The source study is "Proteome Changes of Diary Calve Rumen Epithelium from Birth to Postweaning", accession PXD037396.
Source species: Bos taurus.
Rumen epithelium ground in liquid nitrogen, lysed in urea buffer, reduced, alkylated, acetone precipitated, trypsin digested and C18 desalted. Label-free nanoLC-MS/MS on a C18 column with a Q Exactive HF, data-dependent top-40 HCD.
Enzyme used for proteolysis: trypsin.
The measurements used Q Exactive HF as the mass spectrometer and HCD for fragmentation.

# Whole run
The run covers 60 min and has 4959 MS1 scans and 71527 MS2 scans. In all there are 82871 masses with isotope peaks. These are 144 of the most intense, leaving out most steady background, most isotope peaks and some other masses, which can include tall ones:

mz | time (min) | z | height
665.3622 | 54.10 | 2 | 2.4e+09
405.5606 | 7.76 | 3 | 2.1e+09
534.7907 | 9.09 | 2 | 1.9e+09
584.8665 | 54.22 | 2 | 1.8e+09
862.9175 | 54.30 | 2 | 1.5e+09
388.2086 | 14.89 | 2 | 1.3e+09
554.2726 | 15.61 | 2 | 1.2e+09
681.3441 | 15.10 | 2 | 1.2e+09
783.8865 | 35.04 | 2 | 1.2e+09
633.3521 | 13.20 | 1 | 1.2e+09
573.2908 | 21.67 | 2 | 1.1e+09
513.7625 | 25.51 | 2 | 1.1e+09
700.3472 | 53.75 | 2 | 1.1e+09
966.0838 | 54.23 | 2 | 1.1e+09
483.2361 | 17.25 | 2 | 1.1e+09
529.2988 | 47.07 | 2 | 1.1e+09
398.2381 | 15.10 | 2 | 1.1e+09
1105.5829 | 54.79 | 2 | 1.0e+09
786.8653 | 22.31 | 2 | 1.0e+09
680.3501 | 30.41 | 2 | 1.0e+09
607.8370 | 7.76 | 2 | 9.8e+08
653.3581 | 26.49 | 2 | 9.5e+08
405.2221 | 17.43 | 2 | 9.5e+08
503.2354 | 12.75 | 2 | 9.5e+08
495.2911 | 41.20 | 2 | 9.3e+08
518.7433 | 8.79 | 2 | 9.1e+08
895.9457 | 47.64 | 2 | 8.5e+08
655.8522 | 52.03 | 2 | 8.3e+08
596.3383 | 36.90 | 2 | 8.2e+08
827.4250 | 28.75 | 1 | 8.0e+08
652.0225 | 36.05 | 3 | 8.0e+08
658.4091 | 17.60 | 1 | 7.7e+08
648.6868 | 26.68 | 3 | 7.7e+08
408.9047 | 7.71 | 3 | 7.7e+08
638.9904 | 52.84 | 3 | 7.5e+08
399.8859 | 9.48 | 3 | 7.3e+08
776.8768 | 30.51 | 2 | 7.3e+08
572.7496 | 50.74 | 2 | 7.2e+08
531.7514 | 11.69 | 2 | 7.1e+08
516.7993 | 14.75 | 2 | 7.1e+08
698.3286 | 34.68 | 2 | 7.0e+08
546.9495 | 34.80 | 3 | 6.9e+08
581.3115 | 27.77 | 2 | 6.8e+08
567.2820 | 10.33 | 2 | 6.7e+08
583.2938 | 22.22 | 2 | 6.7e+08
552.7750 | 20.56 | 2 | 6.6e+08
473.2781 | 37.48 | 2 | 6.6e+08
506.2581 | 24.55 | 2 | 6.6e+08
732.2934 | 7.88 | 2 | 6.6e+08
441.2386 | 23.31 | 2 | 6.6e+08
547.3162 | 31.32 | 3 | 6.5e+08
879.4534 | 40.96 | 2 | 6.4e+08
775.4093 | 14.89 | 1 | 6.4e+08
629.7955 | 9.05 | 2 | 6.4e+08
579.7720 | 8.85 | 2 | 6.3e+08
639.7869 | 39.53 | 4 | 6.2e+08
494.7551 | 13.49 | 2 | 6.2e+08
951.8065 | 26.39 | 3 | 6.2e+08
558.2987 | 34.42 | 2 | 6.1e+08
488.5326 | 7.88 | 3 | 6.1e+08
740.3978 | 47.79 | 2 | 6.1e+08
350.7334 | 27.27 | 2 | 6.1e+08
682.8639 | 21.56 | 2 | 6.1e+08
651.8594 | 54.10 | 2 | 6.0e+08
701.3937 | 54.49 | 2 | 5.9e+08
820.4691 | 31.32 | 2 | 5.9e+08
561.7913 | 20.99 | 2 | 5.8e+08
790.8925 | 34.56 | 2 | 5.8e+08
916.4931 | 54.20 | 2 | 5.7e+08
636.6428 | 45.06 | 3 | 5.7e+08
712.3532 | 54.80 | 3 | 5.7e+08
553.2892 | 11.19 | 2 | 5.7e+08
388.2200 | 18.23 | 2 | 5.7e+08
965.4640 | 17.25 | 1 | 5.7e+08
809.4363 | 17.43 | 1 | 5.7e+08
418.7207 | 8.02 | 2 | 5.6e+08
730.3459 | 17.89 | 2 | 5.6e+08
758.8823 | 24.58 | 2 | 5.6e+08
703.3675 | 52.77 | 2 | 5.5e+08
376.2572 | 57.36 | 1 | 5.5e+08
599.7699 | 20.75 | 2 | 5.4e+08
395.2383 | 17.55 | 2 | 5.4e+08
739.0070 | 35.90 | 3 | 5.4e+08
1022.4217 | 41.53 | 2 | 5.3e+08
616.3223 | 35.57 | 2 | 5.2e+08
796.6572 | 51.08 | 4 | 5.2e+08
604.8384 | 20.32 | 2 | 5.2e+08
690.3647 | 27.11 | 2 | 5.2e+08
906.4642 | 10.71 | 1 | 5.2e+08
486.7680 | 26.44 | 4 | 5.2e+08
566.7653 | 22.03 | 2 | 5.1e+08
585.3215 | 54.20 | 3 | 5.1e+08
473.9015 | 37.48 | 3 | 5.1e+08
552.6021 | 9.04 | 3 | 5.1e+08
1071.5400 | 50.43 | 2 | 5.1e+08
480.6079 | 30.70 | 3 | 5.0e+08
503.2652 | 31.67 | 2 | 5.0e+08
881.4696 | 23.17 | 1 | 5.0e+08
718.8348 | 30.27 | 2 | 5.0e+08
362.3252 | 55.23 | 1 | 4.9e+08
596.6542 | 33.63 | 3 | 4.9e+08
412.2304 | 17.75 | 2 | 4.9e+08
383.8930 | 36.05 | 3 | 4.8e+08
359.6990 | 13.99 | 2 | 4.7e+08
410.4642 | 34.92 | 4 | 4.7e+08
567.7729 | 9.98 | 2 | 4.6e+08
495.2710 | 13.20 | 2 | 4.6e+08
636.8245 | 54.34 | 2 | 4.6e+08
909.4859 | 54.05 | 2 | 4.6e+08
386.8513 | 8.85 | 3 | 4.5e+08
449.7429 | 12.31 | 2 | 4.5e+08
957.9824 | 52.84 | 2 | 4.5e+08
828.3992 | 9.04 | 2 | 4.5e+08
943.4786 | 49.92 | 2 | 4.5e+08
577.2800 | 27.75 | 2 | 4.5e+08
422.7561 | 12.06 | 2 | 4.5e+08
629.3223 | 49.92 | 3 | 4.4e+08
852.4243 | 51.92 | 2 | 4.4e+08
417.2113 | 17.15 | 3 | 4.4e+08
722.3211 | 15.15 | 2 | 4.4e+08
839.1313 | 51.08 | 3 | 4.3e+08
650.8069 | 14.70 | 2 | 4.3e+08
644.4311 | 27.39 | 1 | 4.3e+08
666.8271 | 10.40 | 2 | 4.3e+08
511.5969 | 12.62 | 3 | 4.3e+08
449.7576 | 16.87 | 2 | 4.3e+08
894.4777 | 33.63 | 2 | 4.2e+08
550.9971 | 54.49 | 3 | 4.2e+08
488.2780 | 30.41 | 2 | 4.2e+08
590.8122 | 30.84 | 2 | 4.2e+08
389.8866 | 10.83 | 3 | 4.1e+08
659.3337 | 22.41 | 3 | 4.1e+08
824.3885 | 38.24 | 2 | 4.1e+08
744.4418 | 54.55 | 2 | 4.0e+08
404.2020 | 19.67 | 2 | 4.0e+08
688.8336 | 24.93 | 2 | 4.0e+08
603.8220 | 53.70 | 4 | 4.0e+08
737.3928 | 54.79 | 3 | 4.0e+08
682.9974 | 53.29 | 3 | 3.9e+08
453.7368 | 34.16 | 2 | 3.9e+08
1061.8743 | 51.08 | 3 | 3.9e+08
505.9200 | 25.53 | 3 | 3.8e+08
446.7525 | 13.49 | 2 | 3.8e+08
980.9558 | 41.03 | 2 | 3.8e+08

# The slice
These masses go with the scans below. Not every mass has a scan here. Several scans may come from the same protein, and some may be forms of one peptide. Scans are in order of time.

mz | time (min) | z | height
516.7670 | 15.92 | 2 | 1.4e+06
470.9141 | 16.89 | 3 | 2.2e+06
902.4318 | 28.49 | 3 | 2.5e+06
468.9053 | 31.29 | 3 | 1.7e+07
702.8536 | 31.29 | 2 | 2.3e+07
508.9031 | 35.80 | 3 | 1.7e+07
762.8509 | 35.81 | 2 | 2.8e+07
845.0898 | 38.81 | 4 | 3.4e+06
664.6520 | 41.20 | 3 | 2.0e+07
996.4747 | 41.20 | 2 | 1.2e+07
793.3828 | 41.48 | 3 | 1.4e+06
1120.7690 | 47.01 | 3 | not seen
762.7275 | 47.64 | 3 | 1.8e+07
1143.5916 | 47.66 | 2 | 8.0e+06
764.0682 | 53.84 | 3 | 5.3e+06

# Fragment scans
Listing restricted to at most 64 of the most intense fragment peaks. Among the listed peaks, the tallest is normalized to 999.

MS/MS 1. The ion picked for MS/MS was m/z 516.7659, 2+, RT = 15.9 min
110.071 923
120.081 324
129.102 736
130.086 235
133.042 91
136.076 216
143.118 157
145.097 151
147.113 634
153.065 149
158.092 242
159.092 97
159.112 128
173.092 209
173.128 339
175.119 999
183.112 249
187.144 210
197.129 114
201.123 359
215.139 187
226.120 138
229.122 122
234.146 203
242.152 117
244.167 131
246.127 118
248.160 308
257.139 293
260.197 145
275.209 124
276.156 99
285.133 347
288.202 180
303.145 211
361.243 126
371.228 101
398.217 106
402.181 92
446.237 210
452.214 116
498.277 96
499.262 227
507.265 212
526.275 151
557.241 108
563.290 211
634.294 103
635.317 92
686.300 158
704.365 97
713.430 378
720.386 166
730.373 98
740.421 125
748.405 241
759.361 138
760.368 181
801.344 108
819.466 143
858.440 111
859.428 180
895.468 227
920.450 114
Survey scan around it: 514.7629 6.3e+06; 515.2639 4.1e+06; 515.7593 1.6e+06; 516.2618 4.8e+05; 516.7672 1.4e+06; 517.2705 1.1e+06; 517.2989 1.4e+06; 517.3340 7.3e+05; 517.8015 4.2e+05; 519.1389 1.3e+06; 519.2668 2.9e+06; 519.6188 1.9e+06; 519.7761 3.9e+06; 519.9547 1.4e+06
Peptide candidates:
  HFIQC(cam)LSK | secure, 99%
Ion assignments:
imm. H 110.071
imm. F 120.081
y1-H2O 129.102
y1-NH3 130.086
imm. C(cam) 133.042
y1 147.113
y2 234.146
a2 257.139
b2 285.133
b3 398.217
int(IQC(cam)) 402.181
a4 498.277
y4 507.265
b4 526.275
y5 635.317
b5 686.300
y6 748.405
y7 895.468

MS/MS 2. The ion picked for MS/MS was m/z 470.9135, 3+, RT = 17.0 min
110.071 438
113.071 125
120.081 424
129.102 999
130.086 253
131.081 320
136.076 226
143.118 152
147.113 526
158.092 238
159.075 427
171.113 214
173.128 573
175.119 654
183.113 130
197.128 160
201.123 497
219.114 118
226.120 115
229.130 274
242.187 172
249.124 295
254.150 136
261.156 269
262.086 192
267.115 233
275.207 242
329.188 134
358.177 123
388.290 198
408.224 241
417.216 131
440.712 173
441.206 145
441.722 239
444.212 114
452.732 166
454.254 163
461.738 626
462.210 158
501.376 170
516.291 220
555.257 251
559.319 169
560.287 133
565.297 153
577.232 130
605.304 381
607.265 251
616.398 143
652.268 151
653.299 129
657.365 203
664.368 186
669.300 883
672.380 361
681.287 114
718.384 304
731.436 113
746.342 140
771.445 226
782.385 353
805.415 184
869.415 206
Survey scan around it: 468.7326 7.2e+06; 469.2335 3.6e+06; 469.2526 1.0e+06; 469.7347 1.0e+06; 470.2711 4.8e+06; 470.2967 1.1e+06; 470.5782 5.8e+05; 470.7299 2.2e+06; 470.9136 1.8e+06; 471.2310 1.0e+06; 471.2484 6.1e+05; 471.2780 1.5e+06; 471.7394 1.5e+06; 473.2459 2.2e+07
Peptide candidates:
  KYMEENDLLKK | probable, 90%
Ion assignments:
y1-H2O 129.102
y1-NH3 130.086
imm. Y 136.076
y1 147.113
y2 275.207
y3 388.290
y4 501.376
y9++ 560.287
y5 616.398
a5 653.299
b5 681.287
Likely interfering peptide: ASLNM(ox)FNK/2 at m/z 470.73, with b2 159.075, y2 261.156, y3 408.224, y4 555.257, y5 669.300, y6 782.385, y7 869.415

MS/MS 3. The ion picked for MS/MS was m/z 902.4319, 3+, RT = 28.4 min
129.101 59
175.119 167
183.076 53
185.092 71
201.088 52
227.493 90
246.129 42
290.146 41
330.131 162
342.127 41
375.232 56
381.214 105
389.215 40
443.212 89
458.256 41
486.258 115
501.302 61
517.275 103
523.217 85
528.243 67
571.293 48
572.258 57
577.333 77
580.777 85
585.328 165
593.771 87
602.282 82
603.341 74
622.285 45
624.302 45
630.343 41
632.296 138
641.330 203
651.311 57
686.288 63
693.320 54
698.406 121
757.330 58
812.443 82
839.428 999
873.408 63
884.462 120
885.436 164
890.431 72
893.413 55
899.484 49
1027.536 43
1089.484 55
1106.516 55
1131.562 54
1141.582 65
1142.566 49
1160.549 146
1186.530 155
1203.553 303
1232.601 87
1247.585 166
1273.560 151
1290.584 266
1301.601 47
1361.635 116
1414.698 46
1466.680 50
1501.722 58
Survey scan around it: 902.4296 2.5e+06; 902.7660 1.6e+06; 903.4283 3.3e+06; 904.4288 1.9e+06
Peptide candidates:
  KEDIVLNSQNC(cam)ISPSETRDQ(deam)VDR via the M+1 peak | probable, 90%
Ion assignments:
y1 175.119
y2 290.146
y3 389.215
b4 486.258
b10++ 571.293
b5 585.328
y10-NH3++ 593.771
y10++ 602.282
b11++ 651.311
b6 698.406
b7 812.443
y7-NH3 873.408
y7 890.431
b8 899.484
b9 1027.536
y9-NH3 1089.484
y9 1106.516
b10 1141.582
y10-NH3 1186.530
y10 1203.553
y11-NH3 1273.560
y11 1290.584
b11 1301.601
b12 1414.698
b13 1501.722

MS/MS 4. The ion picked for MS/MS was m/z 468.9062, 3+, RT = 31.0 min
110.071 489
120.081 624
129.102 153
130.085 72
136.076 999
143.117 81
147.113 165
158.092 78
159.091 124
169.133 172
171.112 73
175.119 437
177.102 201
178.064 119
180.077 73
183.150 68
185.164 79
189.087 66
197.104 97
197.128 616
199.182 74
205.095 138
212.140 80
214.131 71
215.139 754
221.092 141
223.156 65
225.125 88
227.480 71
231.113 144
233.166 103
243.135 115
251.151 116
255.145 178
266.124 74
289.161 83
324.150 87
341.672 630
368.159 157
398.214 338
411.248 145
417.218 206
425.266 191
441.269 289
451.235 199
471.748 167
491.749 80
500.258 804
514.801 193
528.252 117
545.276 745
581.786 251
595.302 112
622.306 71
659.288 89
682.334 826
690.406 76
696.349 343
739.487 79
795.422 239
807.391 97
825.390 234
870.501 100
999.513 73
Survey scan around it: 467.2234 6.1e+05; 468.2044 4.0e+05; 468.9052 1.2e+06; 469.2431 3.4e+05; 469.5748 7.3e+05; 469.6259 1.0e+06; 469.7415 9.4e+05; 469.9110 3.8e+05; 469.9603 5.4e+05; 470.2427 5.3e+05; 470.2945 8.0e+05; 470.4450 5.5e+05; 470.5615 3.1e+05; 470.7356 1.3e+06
Peptide candidates:
  ELYGFLHQQNR | secure, 99%
Ion assignments:
imm. H 110.071
imm. F 120.081
imm. Y 136.076
y1-NH3 158.092
y1 175.119
int(GF-CO) 177.102
int(GF) 205.095
a2 215.139
int(YG) 221.092
int(LH-CO) 223.156
b2-H2O 225.125
b2 243.135
int(LH) 251.151
int(HQ) 266.124
y2 289.161
y5++ 341.672
int(YGF) 368.159
y6++ 398.214
y3 417.218
y7++ 471.748
y8-NH3++ 491.749
y8++ 500.258
y4-NH3 528.252
y4 545.276
y9++ 581.786
y5 682.334
y6 795.422
y8 999.513

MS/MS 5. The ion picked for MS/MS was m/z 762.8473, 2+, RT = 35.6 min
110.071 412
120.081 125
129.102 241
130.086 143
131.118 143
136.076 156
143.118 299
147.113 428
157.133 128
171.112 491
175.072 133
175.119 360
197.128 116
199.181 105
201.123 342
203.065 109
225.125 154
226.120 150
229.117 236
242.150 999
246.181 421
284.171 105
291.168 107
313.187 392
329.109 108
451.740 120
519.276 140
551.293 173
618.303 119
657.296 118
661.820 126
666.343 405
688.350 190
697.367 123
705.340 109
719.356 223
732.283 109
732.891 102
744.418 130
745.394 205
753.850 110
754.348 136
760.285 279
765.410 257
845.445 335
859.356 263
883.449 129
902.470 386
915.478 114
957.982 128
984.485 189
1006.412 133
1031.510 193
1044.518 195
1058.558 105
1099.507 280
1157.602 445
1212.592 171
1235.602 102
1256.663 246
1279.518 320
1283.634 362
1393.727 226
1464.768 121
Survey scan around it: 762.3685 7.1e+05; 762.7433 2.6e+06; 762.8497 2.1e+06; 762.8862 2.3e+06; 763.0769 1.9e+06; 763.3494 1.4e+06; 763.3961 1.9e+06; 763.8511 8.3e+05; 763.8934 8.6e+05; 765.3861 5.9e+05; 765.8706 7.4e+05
Peptide candidates:
  DSSGFEHVFSGEVK | secure, 99%
Ion assignments:
imm. H 110.071
imm. F 120.081
y1-H2O 129.102
y1-NH3 130.086
y1 147.113
a2 175.072
b2 203.065
y2 246.181
b4-H2O 329.109
y8++ 451.740
y5 519.276
y11++ 618.303
y12++ 661.820
y6 666.343
y13++ 705.340
precursor-H2O++ 753.850
precursor-H2O++ iso1 754.348
b7 760.285
y7 765.410
b8 859.356
y8 902.470
b9 1006.412
y9 1031.510
y11 1235.602
b12 1279.518
Likely interfering peptide: AVALQNPQAHVIENLHAAAYR/3 at m/z 762.74, with b2 171.112, y1 175.119, b3 242.150, y5 551.293, y6 688.350, y8 915.478, y9 1044.518, y10 1157.602, y11 1256.663, y12 1393.727, y13 1464.768

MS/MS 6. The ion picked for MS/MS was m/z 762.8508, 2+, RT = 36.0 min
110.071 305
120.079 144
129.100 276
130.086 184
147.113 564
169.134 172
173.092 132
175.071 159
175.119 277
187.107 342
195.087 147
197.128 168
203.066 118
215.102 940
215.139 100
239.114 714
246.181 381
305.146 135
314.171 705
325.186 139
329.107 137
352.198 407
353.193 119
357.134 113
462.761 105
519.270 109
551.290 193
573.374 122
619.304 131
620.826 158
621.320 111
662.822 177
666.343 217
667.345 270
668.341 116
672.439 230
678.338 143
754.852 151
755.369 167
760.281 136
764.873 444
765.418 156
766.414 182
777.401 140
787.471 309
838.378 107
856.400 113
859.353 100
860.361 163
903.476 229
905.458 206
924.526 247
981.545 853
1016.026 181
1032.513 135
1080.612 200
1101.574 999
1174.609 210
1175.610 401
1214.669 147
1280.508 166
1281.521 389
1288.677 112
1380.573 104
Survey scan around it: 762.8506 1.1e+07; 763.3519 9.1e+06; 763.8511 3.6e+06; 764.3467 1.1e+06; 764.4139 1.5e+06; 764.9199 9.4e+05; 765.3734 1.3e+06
Same precursor as scan 5 and at about the same time. Shared peaks include that scan's b2, b7, b8, y1, y2, y5, y6 and y7.
Peptide candidates:
  DSSGFEHVFSGEVK | probable, 90%
Ion assignments:
imm. H 110.071
imm. F 120.079
y1-H2O 129.100
y1-NH3 130.086
y1 147.113
a2 175.071
b2 203.066
y2 246.181
b4-H2O 329.107
y5 519.270
y6 666.343
b7 760.281
y7 765.418
b8 859.353

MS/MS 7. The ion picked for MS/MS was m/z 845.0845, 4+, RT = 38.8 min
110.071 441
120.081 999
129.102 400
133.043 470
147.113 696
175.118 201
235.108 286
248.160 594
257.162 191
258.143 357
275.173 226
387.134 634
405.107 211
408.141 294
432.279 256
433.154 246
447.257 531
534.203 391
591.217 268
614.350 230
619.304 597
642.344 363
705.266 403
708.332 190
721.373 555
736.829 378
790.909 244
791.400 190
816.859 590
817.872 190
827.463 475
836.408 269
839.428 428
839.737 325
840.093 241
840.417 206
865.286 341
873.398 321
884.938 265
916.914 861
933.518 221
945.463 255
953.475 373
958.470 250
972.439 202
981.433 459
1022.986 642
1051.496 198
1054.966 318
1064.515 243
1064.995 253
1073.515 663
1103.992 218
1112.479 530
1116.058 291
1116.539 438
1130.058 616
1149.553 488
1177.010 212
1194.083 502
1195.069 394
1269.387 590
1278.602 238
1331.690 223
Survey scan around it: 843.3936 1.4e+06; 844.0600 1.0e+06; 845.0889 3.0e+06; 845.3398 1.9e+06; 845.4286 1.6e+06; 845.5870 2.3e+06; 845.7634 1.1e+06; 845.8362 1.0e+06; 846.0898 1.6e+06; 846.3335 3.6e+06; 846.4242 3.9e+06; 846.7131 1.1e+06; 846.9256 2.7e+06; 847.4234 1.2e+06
Peptide candidates:
  C(cam)PEFGNC(cam)C(cam)EDFESLC(cam)GHEGFSHSSDAITK | secure, 98%
Ion assignments:
imm. H 110.071
imm. F 120.081
y1-H2O 129.102
a1 133.043
y1 147.113
int(FS) 235.108
y2 248.160
b3 387.134
int(C(cam)ED) 405.107
y4 432.279
b4 534.203
b5 591.217
b6 705.266
y13++ 708.332
y7 721.373
y14++ 736.829
y15++ 816.859
y8-H2O 840.417
b7 865.286
y16++ 873.398
y17++ 916.914
y9 945.463
y18-H2O++ 972.439
y18++ 981.433
y19++ 1054.966
y20-NH3++ 1103.992
y20++ 1112.479
y11 1149.553
y21++ 1177.010
b10 1269.387
y12 1278.602

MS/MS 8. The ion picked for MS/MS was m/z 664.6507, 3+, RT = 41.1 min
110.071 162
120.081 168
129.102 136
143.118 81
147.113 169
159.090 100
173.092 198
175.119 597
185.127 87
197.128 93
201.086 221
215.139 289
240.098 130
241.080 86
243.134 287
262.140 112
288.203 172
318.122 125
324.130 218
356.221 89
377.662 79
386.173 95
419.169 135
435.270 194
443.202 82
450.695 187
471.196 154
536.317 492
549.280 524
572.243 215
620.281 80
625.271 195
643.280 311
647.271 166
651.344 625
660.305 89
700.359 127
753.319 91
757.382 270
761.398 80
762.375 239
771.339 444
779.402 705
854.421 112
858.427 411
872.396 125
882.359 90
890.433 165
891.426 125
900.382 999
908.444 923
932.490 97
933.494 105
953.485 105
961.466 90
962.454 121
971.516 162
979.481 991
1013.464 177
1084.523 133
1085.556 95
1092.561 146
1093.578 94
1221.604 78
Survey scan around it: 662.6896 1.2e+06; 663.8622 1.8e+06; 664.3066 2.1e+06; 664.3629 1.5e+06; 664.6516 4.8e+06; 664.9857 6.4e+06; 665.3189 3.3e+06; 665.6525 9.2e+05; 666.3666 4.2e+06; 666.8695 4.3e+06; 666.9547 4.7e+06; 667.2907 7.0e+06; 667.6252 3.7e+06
Peptide candidates:
  GEHFTAQELAEQDTFLR | secure, 99%
Ion assignments:
imm. H 110.071
imm. F 120.081
int(TA) 173.092
y1 175.119
int(LA) 185.127
int(AE) 201.086
int(EL-CO) 215.139
int(EL) 243.134
y2 288.203
b3 324.130
b7-NH3++ 377.662
b7++ 386.173
y3 435.270
a4 443.202
b8++ 450.695
b4 471.196
y4 536.317
b5 572.243
b6-H2O 625.271
b6 643.280
y5 651.344
y6-H2O 761.398
y6-NH3 762.375
b7 771.339
y6 779.402
y7-H2O 890.433
y7-NH3 891.426
b8 900.382
y7 908.444
y8-H2O 961.466
y8-NH3 962.454
y8 979.481
b9 1013.464
y9 1092.561
y10 1221.604

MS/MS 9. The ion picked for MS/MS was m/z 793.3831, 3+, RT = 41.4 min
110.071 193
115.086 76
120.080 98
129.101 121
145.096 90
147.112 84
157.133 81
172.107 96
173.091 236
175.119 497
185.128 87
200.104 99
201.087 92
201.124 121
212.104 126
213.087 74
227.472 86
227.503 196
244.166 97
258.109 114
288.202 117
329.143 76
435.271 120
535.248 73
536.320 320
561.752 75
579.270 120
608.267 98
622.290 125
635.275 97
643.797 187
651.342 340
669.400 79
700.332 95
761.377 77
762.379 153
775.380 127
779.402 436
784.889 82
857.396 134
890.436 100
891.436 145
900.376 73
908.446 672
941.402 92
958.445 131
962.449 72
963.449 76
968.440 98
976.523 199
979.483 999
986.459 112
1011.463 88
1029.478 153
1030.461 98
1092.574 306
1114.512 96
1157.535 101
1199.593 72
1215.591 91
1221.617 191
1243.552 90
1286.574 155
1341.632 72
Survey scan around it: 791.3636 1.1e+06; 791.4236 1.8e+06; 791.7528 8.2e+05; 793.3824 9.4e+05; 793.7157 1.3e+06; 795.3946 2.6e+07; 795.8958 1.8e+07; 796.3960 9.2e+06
Relative to scan 8, the neutral mass is about 386.20 Da heavier. Shared peaks include scan 8's y3, y4, y5, y6, y7, y8, y9 and y10. Shifted by that mass, divided by the ion's charge: scan 8's b4 to 857.396 (b8 here), b5 to 958.445 (b9 here), b6 to 1029.478 (b10 here), b7 to 1157.535 (b11 here), b7++ to 579.270 (b11++ here).
Peptide candidates:
  ATGR(cit)GEHFTAQELAEQDTFLR | probable, 90%
Ion assignments:
imm. H 110.071
imm. F 120.080
a2 145.096
int(LA-CO) 157.133
int(AQ-CO) 172.107
b2 173.091
y1 175.119
int(LA) 185.128
int(AQ) 200.104
int(AE) 201.087
b3-H2O 212.104
int(QE) 258.109
y2 288.202
int(AQE) 329.143
y3 435.271
y4 536.320
b11++ 579.270
b12-NH3++ 635.275
b12++ 643.797
y5 651.342
b13++ 700.332
y13++ 761.377
y6-NH3 762.379
y6 779.402
b8 857.396
y7-H2O 890.436
y7-NH3 891.436
y7 908.446
b9-NH3 941.402
b9 958.445
y8-NH3 962.449
b18-H2O++ 963.449
y8 979.483
b10-H2O 1011.463
b10 1029.478
y9 1092.574
b11 1157.535
y10 1221.617
b12 1286.574

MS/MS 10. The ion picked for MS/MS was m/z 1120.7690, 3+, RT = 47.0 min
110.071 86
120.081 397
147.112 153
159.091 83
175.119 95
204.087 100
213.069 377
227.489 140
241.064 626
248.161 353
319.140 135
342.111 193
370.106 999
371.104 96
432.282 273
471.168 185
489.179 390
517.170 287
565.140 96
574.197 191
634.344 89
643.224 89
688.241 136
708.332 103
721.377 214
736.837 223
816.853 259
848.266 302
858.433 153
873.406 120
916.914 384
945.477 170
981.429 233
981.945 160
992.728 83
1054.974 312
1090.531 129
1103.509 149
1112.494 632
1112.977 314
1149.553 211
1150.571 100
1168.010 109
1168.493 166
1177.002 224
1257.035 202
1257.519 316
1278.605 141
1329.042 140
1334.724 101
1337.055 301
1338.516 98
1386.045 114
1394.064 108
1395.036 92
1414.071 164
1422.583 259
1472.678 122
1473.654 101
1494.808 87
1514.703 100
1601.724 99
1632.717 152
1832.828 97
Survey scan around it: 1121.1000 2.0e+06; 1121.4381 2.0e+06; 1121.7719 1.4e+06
Compared with scan 7, the neutral mass is about 17.02 Da lighter. Shared peaks include that scan's y14++, y15++, y16++, y17++, y18++, y19++, y20++ and y21++. Moved by the same mass: that scan's b3 to 370.106, b4 to 517.170, b5 to 574.197, b6 to 688.241, b7 to 848.266.
Peptide candidates:
  C(pyrocam)PEFGNC(cam)C(cam)EDFESLC(cam)GHEGFSHSSDAITK | favoured, 75%
  something unlisted | outside chance, 25%
Ion assignments:
imm. H 110.071
imm. F 120.081
y1 147.112
a2 213.069
b2 241.064
y2 248.161
int(FGN) 319.140
a3 342.111
b3 370.106
y4 432.282
a4 489.179
b4 517.170
int(C(cam)C(cam)ED) 565.140
b5 574.197
y6 634.344
b6 688.241
y13++ 708.332
y7 721.377
y14++ 736.837
y15++ 816.853
b7 848.266
y8 858.433
y16++ 873.406
y17++ 916.914
y9 945.477
y18++ 981.429
y19++ 1054.974
y20++ 1112.494
y11 1149.553
y21-H2O++ 1168.010
y21-NH3++ 1168.493
y21++ 1177.002
y22++ 1257.035
y12 1278.605
y23++ 1337.055
y24++ 1394.064
y25-NH3++ 1414.071
y25++ 1422.583
y14 1472.678
y15 1632.717
y17 1832.828

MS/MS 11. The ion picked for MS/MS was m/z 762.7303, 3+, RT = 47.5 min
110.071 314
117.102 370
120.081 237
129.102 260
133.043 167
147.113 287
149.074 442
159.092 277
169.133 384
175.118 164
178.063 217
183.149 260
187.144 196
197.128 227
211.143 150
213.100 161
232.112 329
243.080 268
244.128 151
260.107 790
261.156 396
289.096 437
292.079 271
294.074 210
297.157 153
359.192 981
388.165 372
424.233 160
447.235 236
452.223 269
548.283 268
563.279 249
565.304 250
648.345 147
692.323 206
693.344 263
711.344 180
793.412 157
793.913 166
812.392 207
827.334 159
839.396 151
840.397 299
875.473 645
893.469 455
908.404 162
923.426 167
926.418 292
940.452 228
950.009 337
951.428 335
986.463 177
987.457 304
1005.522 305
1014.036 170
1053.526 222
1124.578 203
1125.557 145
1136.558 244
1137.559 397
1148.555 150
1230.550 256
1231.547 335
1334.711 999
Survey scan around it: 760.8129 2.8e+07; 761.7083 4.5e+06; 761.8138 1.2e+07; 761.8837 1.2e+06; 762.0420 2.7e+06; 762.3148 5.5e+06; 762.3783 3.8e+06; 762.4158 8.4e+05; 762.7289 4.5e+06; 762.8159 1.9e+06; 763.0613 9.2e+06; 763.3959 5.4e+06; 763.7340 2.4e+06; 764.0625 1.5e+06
Peptide candidates:
  VC(cam)QLSLGGHPLAIQTYTWNK | secure, 99%
Ion assignments:
imm. H 110.071
y1-H2O 129.102
imm. C(cam) 133.043
y1 147.113
imm. W 159.092
a2 232.112
y2-NH3 244.128
b2 260.107
y2 261.156
b3 388.165
y3 447.235
y4 548.283
y5 711.344
y14++ 793.412
y14++ iso1 793.913
y6 812.392
y16++ 893.469
y7-NH3 923.426
y7 940.452
y17++ 950.009
y18-NH3++ 1005.522
y18++ 1014.036
y8 1053.526
y9 1124.578
y11 1334.711

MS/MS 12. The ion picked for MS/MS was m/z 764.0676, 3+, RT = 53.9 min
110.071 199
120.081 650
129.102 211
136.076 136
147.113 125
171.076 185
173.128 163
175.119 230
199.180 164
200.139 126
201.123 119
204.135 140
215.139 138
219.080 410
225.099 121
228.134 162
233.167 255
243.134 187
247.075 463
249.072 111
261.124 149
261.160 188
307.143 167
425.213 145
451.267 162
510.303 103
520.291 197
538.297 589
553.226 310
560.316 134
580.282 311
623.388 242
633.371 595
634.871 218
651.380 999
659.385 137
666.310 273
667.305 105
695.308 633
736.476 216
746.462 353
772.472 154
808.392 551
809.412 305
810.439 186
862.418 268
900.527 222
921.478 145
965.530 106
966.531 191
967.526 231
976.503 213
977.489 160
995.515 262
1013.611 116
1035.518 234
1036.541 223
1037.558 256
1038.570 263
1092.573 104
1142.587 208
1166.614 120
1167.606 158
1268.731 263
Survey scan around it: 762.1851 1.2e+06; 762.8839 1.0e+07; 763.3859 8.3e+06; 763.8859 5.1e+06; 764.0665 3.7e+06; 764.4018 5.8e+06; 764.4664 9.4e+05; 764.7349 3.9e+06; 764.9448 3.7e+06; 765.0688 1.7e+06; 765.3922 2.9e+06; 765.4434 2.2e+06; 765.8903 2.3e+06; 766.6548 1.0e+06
Peptide candidates:
  LFSKPTYSAFLNLLN(deam)NYQR | probable, 95%
Ion assignments:
imm. F 120.081
imm. Y 136.076
y1 175.119
a2 233.167
b2 261.160
y4 580.282
int(PTYSAF) 667.305
y5 695.308
y6 808.392
y7 921.478
a9 967.526
b9 995.515
y8 1035.518
b10 1142.587

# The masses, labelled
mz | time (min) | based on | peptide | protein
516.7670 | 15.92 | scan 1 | HFIQC(cam)LSK | SKIC3
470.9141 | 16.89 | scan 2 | KYMEENDLLKK | BCAP31
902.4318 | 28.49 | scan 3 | KEDIVLNSQNC(cam)ISPSETRDQ(deam)VDR via the M+1 peak | ENDOU
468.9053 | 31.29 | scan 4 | ELYGFLHQQNR | ENDOU
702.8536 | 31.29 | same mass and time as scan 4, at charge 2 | ELYGFLHQQNR | ENDOU
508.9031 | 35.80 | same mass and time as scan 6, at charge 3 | DSSGFEHVFSGEVK | ENDOU
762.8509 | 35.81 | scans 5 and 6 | DSSGFEHVFSGEVK | ENDOU
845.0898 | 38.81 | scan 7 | C(cam)PEFGNC(cam)C(cam)EDFESLC(cam)GHEGFSHSSDAITK | ENDOU
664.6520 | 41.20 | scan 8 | GEHFTAQELAEQDTFLR | ENDOU
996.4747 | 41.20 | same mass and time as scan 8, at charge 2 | GEHFTAQELAEQDTFLR | ENDOU
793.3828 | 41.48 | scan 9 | ATGR(cit)GEHFTAQELAEQDTFLR | ENDOU
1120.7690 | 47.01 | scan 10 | C(pyrocam)PEFGNC(cam)C(cam)EDFESLC(cam)GHEGFSHSSDAITK (uncertain) | ENDOU, if the peptide is right
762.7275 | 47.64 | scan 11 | VC(cam)QLSLGGHPLAIQTYTWNK | ENDOU
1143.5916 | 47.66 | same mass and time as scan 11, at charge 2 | VC(cam)QLSLGGHPLAIQTYTWNK | ENDOU
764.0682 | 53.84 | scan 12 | LFSKPTYSAFLNLLN(deam)NYQR | ENDOU

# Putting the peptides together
- Scans 3, 4, 5, 6, 7, 8, 9, 11 and 12: 8 peptides of Uridylate-specific endoribonuclease (ENDOU, A6QLQ8). These scans cover residues 112-140, 160-182, 195-234, 244-254, 281-294 and 374-393 of its 413 residues. Scan 10 may belong here too.